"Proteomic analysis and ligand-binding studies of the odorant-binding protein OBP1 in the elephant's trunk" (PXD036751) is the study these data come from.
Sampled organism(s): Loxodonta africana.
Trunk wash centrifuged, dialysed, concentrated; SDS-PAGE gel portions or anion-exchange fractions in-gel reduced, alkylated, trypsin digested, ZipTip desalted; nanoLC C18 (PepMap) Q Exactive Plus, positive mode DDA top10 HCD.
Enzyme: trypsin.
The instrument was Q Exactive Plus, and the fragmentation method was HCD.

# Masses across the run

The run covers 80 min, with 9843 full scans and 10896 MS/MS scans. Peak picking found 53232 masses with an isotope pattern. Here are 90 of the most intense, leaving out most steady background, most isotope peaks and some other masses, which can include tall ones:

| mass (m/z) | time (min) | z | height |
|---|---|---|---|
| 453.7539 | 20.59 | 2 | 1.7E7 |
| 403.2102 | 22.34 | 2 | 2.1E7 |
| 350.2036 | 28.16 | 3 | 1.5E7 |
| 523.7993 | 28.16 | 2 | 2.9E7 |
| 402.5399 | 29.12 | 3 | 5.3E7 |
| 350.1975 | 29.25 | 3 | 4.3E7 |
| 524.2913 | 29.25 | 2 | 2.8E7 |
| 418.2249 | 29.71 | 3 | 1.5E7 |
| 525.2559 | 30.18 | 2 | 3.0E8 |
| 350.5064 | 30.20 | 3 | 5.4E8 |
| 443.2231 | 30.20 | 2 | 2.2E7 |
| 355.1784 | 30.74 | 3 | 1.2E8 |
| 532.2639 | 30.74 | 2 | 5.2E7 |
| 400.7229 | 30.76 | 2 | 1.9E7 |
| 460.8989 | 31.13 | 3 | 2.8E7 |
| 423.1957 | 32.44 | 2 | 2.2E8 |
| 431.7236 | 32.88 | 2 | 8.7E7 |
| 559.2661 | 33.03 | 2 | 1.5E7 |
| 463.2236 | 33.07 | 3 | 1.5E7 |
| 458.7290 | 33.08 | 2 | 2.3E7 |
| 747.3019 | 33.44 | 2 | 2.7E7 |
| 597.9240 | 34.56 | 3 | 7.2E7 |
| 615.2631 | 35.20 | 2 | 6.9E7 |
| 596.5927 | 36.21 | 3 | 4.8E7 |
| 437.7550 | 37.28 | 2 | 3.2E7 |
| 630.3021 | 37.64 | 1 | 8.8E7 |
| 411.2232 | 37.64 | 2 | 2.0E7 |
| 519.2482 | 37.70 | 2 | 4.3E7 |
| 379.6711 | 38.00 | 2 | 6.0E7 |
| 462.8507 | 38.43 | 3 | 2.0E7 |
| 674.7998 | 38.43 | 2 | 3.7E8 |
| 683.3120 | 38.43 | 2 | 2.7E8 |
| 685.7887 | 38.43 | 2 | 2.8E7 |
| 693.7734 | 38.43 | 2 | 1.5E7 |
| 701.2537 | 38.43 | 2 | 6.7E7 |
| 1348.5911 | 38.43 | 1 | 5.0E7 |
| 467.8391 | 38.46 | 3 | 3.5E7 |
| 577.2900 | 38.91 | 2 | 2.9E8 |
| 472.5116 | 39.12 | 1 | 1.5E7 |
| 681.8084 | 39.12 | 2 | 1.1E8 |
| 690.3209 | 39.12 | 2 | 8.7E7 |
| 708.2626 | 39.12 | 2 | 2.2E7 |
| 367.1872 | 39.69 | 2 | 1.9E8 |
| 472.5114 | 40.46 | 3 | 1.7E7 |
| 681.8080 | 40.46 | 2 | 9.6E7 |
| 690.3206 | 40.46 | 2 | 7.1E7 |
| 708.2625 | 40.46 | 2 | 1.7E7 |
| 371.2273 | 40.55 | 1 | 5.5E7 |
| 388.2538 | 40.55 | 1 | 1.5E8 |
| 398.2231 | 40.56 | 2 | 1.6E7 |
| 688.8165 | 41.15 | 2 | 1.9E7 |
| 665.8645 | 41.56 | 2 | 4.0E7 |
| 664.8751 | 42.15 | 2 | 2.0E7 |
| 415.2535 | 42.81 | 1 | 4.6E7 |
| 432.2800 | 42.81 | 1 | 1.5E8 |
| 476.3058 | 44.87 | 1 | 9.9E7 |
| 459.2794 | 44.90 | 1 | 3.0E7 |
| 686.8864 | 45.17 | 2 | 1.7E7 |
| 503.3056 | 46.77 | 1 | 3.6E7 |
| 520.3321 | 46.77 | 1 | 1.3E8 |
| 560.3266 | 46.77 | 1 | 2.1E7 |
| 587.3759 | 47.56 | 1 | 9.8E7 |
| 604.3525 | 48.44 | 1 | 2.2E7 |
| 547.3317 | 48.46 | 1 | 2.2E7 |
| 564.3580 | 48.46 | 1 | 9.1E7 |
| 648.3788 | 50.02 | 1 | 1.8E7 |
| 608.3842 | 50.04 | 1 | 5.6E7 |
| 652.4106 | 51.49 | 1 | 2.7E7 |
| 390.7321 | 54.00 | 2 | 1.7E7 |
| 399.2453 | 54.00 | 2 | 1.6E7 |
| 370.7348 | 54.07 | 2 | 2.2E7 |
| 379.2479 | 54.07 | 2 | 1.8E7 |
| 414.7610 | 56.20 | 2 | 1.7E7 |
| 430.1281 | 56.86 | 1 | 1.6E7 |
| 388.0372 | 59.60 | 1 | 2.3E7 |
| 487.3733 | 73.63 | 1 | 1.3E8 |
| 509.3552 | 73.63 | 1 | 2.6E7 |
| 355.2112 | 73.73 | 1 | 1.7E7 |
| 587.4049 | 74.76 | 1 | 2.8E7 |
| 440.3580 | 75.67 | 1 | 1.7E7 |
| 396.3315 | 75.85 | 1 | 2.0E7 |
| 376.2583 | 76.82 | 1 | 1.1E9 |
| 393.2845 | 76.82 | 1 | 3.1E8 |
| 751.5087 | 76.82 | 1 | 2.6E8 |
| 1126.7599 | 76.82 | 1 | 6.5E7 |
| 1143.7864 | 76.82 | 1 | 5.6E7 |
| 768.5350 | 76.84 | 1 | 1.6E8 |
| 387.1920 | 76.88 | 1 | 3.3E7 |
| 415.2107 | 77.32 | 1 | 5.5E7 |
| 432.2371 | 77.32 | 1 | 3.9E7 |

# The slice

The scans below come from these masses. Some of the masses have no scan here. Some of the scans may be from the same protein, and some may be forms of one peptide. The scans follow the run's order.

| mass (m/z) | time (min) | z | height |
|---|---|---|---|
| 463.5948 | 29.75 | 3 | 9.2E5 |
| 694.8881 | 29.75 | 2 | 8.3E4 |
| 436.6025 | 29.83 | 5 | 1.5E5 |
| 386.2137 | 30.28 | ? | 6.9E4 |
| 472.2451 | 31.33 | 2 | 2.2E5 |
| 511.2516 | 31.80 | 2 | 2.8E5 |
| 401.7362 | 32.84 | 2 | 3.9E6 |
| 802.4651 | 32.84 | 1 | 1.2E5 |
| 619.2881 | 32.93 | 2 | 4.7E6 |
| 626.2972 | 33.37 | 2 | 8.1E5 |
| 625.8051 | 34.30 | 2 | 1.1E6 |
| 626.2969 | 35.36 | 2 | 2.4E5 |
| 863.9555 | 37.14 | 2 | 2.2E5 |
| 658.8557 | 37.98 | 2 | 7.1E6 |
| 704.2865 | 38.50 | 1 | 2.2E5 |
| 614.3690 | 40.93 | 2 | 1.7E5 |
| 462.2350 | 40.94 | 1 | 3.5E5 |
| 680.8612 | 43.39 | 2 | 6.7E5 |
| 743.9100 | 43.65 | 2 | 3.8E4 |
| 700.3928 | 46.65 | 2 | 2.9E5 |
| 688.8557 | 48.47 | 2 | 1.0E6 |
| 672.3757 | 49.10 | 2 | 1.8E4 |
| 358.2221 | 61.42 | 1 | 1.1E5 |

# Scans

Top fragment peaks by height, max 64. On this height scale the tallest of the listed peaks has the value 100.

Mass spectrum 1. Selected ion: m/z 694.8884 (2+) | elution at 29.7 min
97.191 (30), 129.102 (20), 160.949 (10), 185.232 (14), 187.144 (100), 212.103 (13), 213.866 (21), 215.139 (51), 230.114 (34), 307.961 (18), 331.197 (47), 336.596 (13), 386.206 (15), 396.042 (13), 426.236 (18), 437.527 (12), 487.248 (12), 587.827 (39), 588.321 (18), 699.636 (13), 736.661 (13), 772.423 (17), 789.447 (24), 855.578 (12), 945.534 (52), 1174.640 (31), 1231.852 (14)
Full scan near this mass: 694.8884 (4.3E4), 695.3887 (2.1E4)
Best candidate: TITQGVQTTKPSK 0.85; something else 0.15
Source protein: Ig-like domain-containing protein (G3UK57)
Ion assignments:
- 129.102: y1-18
- 187.144: a2
- 212.103: int(TQ-18)
- 215.139: b2
- 230.114: int(TQ)
- 331.197: y3
- 386.206: int(TQGV)
- 426.236: b4-18
- 587.827: y11^2
- 772.423: y7-17
- 789.447: y7
- 945.534: y9
- 1174.640: y11

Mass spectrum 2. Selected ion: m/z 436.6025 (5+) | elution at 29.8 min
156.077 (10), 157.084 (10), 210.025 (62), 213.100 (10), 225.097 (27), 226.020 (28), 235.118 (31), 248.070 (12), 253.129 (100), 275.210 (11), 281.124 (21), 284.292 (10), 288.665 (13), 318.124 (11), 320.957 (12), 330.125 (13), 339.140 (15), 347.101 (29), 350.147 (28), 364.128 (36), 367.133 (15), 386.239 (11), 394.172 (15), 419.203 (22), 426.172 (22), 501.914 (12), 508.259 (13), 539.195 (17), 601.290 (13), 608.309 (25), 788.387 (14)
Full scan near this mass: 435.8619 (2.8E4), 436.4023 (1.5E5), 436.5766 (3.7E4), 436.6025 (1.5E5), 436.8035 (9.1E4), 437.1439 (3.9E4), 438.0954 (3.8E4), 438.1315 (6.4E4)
Best candidate: SHNSYSC(cam)QVTHEGSTVEKK isolated at M+1 0.60; something else 0.40
Source protein: Ig-like domain-containing protein (G3UK57), if the peptide is right
Ion assignments:
- 225.097: b2
- 275.210: y2
- 330.125: b6-17^2
- 339.140: b3
- 386.239: y3-18
- 426.172: b4

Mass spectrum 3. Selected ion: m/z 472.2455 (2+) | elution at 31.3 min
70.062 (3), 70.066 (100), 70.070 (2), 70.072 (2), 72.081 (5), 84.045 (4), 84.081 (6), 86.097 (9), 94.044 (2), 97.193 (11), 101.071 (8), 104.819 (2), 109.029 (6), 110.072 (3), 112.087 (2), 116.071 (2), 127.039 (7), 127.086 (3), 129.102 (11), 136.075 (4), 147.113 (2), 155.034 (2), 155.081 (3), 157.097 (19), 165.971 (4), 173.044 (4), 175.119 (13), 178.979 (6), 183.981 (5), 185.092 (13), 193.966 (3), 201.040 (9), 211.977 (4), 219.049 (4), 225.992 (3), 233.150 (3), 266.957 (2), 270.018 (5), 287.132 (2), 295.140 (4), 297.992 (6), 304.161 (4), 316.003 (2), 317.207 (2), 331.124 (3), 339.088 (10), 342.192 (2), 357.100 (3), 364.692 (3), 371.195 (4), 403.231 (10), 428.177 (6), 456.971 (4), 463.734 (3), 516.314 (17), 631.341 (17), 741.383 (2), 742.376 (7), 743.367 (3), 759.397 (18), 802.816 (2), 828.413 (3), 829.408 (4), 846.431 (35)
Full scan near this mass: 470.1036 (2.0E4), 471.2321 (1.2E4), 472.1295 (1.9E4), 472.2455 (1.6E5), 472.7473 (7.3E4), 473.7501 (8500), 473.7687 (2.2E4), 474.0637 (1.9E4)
Best candidate: PSQDIVER 0.99
Source protein: Joining chain of multimeric IgA and IgM (JCHAIN, G3TYG4)
Ion assignments:
- 70.066: imm(P)
- 72.081: imm(V)
- 84.045: imm(E-18)
- 86.097: imm(L/I)
- 101.071: imm(Q)
- 112.087: imm(R-17)
- 157.097: a2
- 175.119: y1
- 185.092: b2
- 287.132: y2-17
- 295.140: b3-18
- 304.161: y2
- 331.124: int(SQD)
- 371.195: y6-18^2
- 403.231: y3
- 428.177: b4
- 463.734: p-17^2
- 516.314: y4
- 631.341: y5
- 741.383: y6-18
- 742.376: y6-17
- 759.397: y6
- 828.413: y7-18
- 829.408: y7-17
- 846.431: y7

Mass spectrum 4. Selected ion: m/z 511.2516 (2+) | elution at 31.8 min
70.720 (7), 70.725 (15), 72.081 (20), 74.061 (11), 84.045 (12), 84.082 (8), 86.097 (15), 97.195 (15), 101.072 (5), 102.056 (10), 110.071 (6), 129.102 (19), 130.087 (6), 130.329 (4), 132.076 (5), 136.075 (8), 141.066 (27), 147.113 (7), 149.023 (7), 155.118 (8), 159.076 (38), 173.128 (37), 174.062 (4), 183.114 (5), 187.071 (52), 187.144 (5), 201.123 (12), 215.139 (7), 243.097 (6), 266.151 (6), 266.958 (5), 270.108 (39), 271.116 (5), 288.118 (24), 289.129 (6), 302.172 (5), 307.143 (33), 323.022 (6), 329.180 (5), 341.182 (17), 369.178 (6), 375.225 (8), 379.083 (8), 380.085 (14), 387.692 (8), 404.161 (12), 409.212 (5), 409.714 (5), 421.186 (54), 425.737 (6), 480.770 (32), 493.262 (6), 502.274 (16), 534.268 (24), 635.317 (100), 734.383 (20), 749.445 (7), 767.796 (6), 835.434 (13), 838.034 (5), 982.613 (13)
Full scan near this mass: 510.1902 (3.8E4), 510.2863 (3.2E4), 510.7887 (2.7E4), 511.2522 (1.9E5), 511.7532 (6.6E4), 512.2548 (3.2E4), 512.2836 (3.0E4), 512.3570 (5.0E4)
Best candidate: GETVTINC(cam)K 0.99
Source protein: Ig-like domain-containing protein (G3TXJ6)
Ion assignments:
- 72.081: imm(V)
- 74.061: imm(T)
- 84.045: imm(E-18)
- 84.082: imm(K-17)
- 86.097: imm(L/I)
- 102.056: imm(E)
- 129.102: y1-18
- 130.087: y1-17
- 147.113: y1
- 159.076: a2
- 173.128: int(TV-28)
- 183.114: int(TV-18)
- 187.071: b2
- 187.144: int(TI-28)
- 201.123: int(TV)
- 215.139: int(TI)
- 270.108: b3-18
- 288.118: b3
- 302.172: int(TVT)
- 307.143: y2
- 329.180: int(TIN)
- 369.178: b4-18
- 404.161: y3-17
- 409.212: y7-18^2
- 409.714: y7-18^2 13C
- 421.186: y3
- 534.268: y4
- 635.317: y5
- 734.383: y6
- 835.434: y7

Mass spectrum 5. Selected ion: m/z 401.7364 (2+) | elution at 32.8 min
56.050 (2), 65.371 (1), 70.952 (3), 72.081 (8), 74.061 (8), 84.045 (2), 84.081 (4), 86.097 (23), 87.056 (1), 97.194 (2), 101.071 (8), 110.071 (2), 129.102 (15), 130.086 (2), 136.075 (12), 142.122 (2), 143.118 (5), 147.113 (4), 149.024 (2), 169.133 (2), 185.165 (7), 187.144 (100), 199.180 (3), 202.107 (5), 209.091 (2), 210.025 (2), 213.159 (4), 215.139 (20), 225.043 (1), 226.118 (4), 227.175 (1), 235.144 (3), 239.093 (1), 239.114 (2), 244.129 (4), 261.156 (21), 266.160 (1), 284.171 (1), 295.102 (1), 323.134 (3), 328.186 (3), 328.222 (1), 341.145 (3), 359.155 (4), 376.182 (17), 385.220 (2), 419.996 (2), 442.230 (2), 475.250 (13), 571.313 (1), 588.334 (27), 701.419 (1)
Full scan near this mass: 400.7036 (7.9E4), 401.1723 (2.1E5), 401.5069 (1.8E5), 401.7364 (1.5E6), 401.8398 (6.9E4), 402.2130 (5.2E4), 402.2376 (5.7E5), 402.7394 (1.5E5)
Best candidate: TLLVDNK 0.99
Source protein: Joining chain of multimeric IgA and IgM (JCHAIN, G3TYG4)
Ion assignments:
- 72.081: imm(V)
- 74.061: a1
- 84.081: imm(K-17)
- 86.097: imm(L/I)
- 87.056: imm(N)
- 129.102: y1-18
- 130.086: y1-17
- 147.113: y1
- 185.165: int(LV-28)
- 187.144: a2
- 199.180: int(LL-28)
- 213.159: int(LV)
- 215.139: b2
- 227.175: int(LL)
- 244.129: y2-17
- 261.156: y2
- 328.186: int(LVD)
- 328.222: b3
- 359.155: y3-17
- 376.182: y3
- 442.230: int(LVDN)
- 475.250: y4
- 571.313: y5-17
- 588.334: y5
- 701.419: y6

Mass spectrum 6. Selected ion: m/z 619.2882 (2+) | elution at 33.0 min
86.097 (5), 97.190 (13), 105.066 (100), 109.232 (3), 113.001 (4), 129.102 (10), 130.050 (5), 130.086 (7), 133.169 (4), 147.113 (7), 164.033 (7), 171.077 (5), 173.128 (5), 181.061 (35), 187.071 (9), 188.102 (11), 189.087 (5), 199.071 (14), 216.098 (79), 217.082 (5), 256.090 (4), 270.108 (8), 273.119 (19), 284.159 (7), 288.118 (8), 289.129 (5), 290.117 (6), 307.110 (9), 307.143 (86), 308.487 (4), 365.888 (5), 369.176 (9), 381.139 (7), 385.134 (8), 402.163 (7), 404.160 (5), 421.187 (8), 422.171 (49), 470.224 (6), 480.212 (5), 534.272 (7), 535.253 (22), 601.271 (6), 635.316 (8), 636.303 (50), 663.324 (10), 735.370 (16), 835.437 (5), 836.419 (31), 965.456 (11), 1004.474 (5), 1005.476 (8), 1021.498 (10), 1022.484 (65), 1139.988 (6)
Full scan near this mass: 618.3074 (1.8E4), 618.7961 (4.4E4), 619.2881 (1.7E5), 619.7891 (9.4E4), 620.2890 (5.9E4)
Best candidate: SQGETVTIN(deam)C(cam)K 0.99
Source protein: Ig-like domain-containing protein (G3TXJ6)
Ion assignments:
- 86.097: imm(L/I)
- 129.102: y1-18
- 130.086: y1-17
- 147.113: y1
- 187.071: int(GE)
- 188.102: a2
- 199.071: b2-17
- 216.098: b2
- 256.090: b3-17
- 270.108: int(GET-18)
- 273.119: b3
- 288.118: int(GET)
- 290.117: y2-17
- 307.143: y2
- 385.134: b4-17
- 402.163: b4
- 404.160: y3-18
- 422.171: y3
- 535.253: y4
- 636.303: y5
- 735.370: y6
- 836.419: y7
- 965.456: y8
- 1004.474: y9-18
- 1022.484: y9

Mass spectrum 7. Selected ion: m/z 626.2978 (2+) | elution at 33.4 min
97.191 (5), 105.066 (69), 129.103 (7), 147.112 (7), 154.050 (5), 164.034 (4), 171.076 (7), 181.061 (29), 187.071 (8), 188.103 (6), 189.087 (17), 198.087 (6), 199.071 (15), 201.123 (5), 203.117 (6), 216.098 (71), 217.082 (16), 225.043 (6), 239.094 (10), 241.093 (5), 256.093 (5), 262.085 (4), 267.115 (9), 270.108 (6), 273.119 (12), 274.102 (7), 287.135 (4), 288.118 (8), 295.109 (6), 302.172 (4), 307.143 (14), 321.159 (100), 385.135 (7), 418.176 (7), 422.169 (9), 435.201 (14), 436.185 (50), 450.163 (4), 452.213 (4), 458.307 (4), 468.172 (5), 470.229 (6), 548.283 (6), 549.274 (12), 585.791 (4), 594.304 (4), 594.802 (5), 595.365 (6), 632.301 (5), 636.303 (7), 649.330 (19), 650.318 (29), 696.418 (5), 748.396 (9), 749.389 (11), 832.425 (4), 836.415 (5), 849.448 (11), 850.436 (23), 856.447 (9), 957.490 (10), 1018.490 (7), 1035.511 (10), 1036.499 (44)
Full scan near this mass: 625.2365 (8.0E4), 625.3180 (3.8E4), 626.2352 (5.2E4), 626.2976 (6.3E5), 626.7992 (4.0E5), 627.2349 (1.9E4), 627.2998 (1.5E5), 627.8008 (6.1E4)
Best candidate: SQGETLTIN(deam)C(cam)K 0.99
Source protein: Ig-like domain-containing protein (G3UDL1)
Ion assignments:
- 129.103: y1-18
- 147.112: y1
- 188.103: a2
- 198.087: b2-18
- 199.071: b2-17
- 216.098: b2
- 256.093: b3-17
- 270.108: int(GET-18)
- 273.119: b3
- 288.118: int(GET)
- 307.143: y2
- 385.135: b4-17
- 422.169: y3
- 636.303: y5
- 749.389: y6
- 832.425: y7-18
- 850.436: y7
- 1018.490: y9-18
- 1036.499: y9

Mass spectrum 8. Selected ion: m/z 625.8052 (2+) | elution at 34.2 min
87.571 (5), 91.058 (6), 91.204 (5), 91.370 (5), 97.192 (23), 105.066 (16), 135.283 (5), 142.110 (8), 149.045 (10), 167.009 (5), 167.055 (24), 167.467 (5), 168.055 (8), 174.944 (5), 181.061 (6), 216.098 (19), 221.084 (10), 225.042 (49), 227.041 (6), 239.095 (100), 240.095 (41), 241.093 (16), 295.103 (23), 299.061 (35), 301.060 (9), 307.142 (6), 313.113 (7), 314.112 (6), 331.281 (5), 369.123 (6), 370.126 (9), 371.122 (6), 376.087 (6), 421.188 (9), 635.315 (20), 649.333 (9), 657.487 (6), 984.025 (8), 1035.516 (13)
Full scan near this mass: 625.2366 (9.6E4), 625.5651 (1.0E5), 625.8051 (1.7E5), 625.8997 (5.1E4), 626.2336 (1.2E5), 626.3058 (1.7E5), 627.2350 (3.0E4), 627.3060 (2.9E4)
Against scan 7, this peptide measures about 0.99 Da lighter. Shared peaks include scan 7's b2 and y2. Shifted by that mass: that scan's y3 to 421.188, y5 to 635.315, y9 to 1035.516.
Best candidate: SQGETLTINC(cam)K 0.75; something else 0.25
Source protein: Ig-like domain-containing protein (G3UDL1), if the peptide is right
Ion assignments:
- 216.098: b2
- 307.142: y2
- 421.188: y3
- 635.315: y5
- 1035.516: y9

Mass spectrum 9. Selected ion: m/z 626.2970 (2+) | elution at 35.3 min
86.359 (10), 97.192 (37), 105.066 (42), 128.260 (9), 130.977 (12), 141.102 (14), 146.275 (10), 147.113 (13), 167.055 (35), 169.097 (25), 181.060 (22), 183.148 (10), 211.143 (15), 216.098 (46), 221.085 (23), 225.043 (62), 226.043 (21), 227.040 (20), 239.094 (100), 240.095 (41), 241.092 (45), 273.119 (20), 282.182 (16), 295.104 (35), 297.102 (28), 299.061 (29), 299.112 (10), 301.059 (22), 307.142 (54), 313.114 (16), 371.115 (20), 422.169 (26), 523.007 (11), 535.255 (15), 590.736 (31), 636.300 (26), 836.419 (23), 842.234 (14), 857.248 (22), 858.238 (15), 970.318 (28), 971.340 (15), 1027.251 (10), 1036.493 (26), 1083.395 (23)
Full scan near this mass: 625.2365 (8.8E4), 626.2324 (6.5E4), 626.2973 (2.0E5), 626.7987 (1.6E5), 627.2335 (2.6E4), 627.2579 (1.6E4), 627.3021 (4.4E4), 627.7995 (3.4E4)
Same precursor as scan 7, but 2 min later. Recurring here: scan 7's b2, b3, y1, y2, y3, y5 and y9.
Best candidate: SQGETLTIN(deam)C(cam)K 0.99
Source protein: Ig-like domain-containing protein (G3UDL1)
Ion assignments:
- 147.113: y1
- 216.098: b2
- 273.119: b3
- 307.142: y2
- 422.169: y3
- 535.255: y4
- 636.300: y5
- 1036.493: y9

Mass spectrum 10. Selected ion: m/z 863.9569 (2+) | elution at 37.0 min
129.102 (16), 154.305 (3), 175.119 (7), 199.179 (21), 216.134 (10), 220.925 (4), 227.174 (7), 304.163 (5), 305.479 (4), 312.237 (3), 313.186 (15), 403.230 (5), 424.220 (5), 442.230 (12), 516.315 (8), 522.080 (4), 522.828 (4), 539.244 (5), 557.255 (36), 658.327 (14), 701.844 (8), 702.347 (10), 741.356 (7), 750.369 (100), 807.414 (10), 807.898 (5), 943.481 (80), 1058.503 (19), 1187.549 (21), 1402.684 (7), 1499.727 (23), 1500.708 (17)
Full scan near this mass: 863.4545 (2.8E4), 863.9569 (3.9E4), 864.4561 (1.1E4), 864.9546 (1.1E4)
Best candidate: IIPSKEDPSQDIVER isolated at M+1 0.99
Source protein: Joining chain of multimeric IgA and IgM (JCHAIN, G3TYG4)
Ion assignments:
- 175.119: y1
- 199.179: a2
- 216.134: int(SK)
- 227.174: b2
- 304.163: y2
- 313.186: int(PSK)
- 403.230: y3
- 442.230: int(PSKE)
- 516.315: y4
- 557.255: int(PSKED)
- 658.327: y11^2
- 701.844: y12^2
- 702.347: y12^2 13C
- 741.356: y13-18^2
- 750.369: y13^2
- 943.481: y8
- 1058.503: y9
- 1187.549: y10
- 1402.684: y12
- 1499.727: y13

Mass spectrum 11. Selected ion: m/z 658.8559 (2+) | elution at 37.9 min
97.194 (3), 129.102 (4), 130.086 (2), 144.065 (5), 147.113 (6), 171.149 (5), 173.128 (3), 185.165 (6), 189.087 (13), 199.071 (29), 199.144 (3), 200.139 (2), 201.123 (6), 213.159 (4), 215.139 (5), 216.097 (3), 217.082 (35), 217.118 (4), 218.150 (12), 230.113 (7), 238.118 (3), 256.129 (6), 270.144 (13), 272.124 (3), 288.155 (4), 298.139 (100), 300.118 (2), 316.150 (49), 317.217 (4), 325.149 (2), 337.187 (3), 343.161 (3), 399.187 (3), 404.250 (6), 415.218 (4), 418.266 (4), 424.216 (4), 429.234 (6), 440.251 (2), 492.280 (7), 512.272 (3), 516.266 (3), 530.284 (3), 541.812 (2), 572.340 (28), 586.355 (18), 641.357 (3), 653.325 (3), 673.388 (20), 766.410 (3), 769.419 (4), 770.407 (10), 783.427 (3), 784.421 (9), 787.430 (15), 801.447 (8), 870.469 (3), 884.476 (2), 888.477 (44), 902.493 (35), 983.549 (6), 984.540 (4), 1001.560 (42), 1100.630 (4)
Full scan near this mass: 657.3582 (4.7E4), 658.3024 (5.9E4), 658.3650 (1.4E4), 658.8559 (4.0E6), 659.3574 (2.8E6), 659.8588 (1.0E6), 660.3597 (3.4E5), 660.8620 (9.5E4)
Best candidate: DISVTQSPASLAK 0.75; something else 0.25
Ion assignments:
- 129.102: y1-18
- 130.086: y1-17
- 147.113: y1
- 200.139: y2-18
- 201.123: a2
- 216.097: int(QS)
- 218.150: y2
- 230.113: int(TQ)
- 238.118: int(SPA-18)
- 256.129: int(SPA)
- 288.155: a3
- 298.139: b3-18
- 316.150: b3
- 343.161: int(SPAS)
- 415.218: b4
- 418.266: y4
- 440.251: int(PASLA)
- 492.280: y10-18^2
- 516.266: b5
- 586.355: y6
- 673.388: y7
- 784.421: y8-17
- 801.447: y8
- 884.476: y9-18
- 902.493: y9
- 983.549: y10-18
- 984.540: y10-17
- 1001.560: y10

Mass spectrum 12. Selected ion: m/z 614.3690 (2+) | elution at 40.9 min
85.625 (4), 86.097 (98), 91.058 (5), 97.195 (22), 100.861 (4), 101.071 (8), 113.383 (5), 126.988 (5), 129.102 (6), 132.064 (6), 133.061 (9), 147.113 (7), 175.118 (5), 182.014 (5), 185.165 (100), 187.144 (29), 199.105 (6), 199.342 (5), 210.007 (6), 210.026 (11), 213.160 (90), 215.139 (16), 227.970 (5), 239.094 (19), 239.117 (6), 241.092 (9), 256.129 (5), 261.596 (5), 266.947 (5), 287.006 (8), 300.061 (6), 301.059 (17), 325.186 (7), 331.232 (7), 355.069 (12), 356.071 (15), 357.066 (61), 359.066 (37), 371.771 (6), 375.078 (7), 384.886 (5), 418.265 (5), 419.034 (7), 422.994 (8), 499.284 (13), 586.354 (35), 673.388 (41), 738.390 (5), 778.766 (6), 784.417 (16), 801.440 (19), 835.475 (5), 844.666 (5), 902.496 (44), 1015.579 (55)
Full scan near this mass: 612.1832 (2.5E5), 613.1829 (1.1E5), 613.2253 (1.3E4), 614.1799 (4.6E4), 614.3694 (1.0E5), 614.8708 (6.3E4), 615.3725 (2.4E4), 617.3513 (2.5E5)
Best candidate: IVLTQSPASLAK 0.50; IVITQSPASLAK 0.50
Source protein: Ig-like domain-containing protein (G3TXJ6)
Ion assignments for the leading candidate:
- 86.097: imm(L/I)
- 101.071: imm(Q)
- 129.102: y1-18
- 147.113: y1
- 185.165: a2
- 187.144: int(LT-28)
- 213.160: b2
- 215.139: int(LT)
- 256.129: int(SPA)
- 331.232: y3
- 418.265: y4
- 499.284: y10-18^2
- 586.354: y6
- 673.388: y7
- 784.417: y8-17
- 801.440: y8
- 902.496: y9
- 1015.579: y10

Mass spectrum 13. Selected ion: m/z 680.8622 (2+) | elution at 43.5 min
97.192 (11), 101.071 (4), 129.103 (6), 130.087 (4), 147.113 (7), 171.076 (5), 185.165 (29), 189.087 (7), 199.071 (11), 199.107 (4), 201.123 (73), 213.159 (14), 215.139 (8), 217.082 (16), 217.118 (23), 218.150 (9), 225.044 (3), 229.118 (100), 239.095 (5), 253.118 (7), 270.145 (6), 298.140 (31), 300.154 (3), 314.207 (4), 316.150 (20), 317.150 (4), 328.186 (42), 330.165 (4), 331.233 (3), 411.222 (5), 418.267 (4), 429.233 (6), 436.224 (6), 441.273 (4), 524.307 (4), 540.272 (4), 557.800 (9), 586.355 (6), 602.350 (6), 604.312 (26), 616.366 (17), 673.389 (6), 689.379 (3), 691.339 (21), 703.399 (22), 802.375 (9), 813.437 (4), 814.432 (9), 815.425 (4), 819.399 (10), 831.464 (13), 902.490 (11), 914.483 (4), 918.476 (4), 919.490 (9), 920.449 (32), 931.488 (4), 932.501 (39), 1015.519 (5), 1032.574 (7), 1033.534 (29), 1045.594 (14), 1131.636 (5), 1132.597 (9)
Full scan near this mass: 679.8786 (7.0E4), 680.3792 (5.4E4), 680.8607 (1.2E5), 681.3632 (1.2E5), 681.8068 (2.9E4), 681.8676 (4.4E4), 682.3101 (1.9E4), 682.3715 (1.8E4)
Best candidate: DIVMTQSPASLAK 0.99
Source protein: a variant or close relative of Ig-like domain-containing protein (G3TXJ6)
Ion assignments:
- 101.071: imm(Q)
- 129.103: y1-18
- 130.087: y1-17
- 147.113: y1
- 201.123: a2
- 218.150: y2
- 229.118: b2
- 314.207: y3-17
- 328.186: b3
- 331.233: y3
- 418.267: y4
- 557.800: y11-18^2
- 586.355: y6
- 673.389: y7
- 902.490: y9
- 1015.519: y10-18
- 1033.534: y10
- 1132.597: y11

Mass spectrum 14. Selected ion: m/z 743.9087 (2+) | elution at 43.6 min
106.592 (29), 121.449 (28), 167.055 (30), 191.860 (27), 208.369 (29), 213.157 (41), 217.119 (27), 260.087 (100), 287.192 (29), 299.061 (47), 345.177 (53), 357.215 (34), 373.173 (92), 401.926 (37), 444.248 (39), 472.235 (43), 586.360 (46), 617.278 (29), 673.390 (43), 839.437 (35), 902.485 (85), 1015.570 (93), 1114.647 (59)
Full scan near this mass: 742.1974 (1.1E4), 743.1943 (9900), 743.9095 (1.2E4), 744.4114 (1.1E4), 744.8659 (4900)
Best candidate: SGDIVLTQSPASLAK 0.45; SGDIVITQSPASLAK 0.45
Source protein: Ig-like domain-containing protein (G3TXJ6)
Ion assignments for the leading candidate:
- 213.157: int(IV)
- 260.087: b3
- 345.177: a4
- 373.173: b4
- 444.248: a5
- 472.235: b5
- 586.360: y6
- 673.390: y7
- 902.485: y9
- 1015.570: y10
- 1114.647: y11

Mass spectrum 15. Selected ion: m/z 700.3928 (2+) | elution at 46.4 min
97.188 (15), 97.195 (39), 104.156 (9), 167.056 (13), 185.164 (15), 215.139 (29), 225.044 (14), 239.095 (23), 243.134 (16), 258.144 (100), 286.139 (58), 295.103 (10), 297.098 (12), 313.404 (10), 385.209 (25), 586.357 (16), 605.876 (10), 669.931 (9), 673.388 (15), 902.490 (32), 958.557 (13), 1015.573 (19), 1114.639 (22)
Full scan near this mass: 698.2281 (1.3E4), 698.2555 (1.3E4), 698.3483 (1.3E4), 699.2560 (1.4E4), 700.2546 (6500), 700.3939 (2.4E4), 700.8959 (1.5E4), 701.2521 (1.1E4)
Best candidate: GDIVLTQSPASLAK 0.45; GDIVITQSPASLAK 0.45
Source protein: Ig-like domain-containing protein (G3TXJ6)
Ion assignments for the leading candidate:
- 215.139: int(LT)
- 258.144: a3
- 286.139: b3
- 385.209: b4
- 586.357: y6
- 673.388: y7
- 902.490: y9
- 1015.573: y10
- 1114.639: y11

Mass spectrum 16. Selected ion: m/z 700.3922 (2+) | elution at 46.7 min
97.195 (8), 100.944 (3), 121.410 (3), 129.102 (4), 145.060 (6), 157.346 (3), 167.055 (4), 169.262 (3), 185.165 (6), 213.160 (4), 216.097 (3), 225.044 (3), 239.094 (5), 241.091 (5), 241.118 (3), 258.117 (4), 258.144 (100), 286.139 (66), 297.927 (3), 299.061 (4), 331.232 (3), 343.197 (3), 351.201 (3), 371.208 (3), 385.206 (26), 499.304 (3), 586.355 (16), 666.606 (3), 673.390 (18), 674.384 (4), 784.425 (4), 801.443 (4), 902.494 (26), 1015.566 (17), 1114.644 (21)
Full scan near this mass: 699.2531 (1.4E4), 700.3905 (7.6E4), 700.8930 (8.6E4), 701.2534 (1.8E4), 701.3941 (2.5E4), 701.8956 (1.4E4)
Best candidate: GDIVLTQSPASLAK 0.50; GDIVITQSPASLAK 0.50
Source protein: Ig-like domain-containing protein (G3TXJ6)
Ion assignments for the leading candidate:
- 129.102: y1-18
- 145.060: a2
- 185.165: int(IV-28)
- 213.160: int(IV)
- 216.097: int(QS)
- 258.144: a3
- 286.139: b3
- 331.232: y3
- 343.197: int(LTQ)
- 385.206: b4
- 586.355: y6
- 673.390: y7
- 784.425: y8-17
- 801.443: y8
- 902.494: y9
- 1015.566: y10
- 1114.644: y11

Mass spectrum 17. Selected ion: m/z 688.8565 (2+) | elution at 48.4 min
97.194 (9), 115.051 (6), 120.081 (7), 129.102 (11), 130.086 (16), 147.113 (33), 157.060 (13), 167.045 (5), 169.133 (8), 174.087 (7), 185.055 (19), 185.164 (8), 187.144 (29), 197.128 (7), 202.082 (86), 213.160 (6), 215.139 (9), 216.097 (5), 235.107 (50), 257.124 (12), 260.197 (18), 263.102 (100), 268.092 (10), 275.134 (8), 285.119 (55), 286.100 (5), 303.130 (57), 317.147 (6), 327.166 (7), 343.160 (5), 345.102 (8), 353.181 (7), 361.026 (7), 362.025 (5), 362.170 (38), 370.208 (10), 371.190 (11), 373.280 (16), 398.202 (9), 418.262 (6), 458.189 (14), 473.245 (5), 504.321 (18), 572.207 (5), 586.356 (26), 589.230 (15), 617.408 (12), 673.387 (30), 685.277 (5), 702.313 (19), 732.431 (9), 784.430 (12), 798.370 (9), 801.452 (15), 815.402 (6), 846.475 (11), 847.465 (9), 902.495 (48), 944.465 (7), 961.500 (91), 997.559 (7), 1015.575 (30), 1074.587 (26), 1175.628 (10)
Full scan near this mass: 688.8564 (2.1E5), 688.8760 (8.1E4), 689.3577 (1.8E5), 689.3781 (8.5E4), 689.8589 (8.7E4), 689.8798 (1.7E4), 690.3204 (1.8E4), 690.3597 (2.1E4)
Against scan 13, this peptide measures about 15.99 Da heavier. The peaks in common include scan 13's y1, y4, y6, y7 and y9.
Best candidate: DIVM(ox)TQSPASLAK 0.98
Source protein: a variant or close relative of Ig-like domain-containing protein (G3TXJ6)
Ion assignments:
- 129.102: y1-18
- 130.086: y1-17
- 147.113: y1
- 418.262: y4
- 586.356: y6
- 673.387: y7
- 801.452: y8
- 902.495: y9

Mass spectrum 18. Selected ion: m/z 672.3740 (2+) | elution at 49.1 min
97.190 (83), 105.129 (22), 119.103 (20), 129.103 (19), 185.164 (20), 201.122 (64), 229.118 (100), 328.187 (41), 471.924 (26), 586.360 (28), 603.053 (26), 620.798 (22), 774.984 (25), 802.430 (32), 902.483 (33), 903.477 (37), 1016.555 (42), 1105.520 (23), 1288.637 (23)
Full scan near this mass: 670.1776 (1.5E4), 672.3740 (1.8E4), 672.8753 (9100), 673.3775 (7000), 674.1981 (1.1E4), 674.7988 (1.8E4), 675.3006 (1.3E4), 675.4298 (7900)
Best candidate: DIVLTQ(deam)SPASLAK 0.45; DIVITQ(deam)SPASLAK 0.45
Source protein: Ig-like domain-containing protein (G3TXJ6)
Ion assignments for the leading candidate:
- 129.103: y1-18
- 201.122: a2
- 229.118: b2
- 328.187: b3
- 586.360: y6
- 802.430: y8
- 903.477: y9
- 1016.555: y10

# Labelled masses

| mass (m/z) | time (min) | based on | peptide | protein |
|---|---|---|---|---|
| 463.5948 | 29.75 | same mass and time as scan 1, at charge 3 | TITQGVQTTKPSK | Ig-like domain-containing protein (G3UK57) |
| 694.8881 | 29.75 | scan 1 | TITQGVQTTKPSK | Ig-like domain-containing protein (G3UK57) |
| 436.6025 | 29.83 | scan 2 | SHNSYSC(cam)QVTHEGSTVEKK isolated at M+1 (uncertain) | Ig-like domain-containing protein (G3UK57), if the peptide is right |
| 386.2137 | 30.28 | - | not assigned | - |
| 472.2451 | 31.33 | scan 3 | PSQDIVER | JCHAIN |
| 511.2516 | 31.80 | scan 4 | GETVTINC(cam)K | Ig-like domain-containing protein (G3TXJ6) |
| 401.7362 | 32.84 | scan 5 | TLLVDNK | JCHAIN |
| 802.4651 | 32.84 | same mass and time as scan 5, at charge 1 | TLLVDNK | JCHAIN |
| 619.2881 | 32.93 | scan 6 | SQGETVTIN(deam)C(cam)K | Ig-like domain-containing protein (G3TXJ6) |
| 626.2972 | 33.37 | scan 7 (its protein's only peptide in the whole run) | SQGETLTIN(deam)C(cam)K | Ig-like domain-containing protein (G3UDL1) (rests on one peptide) |
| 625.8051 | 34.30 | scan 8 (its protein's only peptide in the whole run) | SQGETLTINC(cam)K (uncertain) | Ig-like domain-containing protein (G3UDL1), if the peptide is right (rests on one peptide) |
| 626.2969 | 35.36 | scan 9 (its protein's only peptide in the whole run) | SQGETLTIN(deam)C(cam)K | Ig-like domain-containing protein (G3UDL1) (rests on one peptide) |
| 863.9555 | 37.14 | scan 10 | IIPSKEDPSQDIVER isolated at M+1 | JCHAIN |
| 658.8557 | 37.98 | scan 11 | DISVTQSPASLAK (uncertain) | - |
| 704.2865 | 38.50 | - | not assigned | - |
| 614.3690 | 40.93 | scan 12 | IVLTQSPASLAK (I or L uncertain) | Ig-like domain-containing protein (G3TXJ6) |
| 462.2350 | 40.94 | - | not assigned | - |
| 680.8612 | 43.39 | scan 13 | DIVMTQSPASLAK | a variant or close relative of Ig-like domain-containing protein (G3TXJ6) |
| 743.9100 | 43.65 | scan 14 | SGDIVLTQSPASLAK (I or L uncertain) | Ig-like domain-containing protein (G3TXJ6) |
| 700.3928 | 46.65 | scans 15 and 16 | GDIVLTQSPASLAK (I or L uncertain) | Ig-like domain-containing protein (G3TXJ6) |
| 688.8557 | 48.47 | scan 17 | DIVM(ox)TQSPASLAK | a variant or close relative of Ig-like domain-containing protein (G3TXJ6) |
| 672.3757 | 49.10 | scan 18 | DIVLTQ(deam)SPASLAK (I or L uncertain) | Ig-like domain-containing protein (G3TXJ6) |
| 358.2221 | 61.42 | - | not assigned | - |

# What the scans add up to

- Scans 3, 5 and 10: 3 peptides of Joining chain of multimeric IgA and IgM (JCHAIN, G3TYG4). These scans cover residues 29-35 and 45-59 of its 158 residues.
- Scans 4, 6, 12, 13, 14, 15, 16, 17 and 18: 7 peptides of Ig-like domain-containing protein (G3TXJ6) or of its close relatives.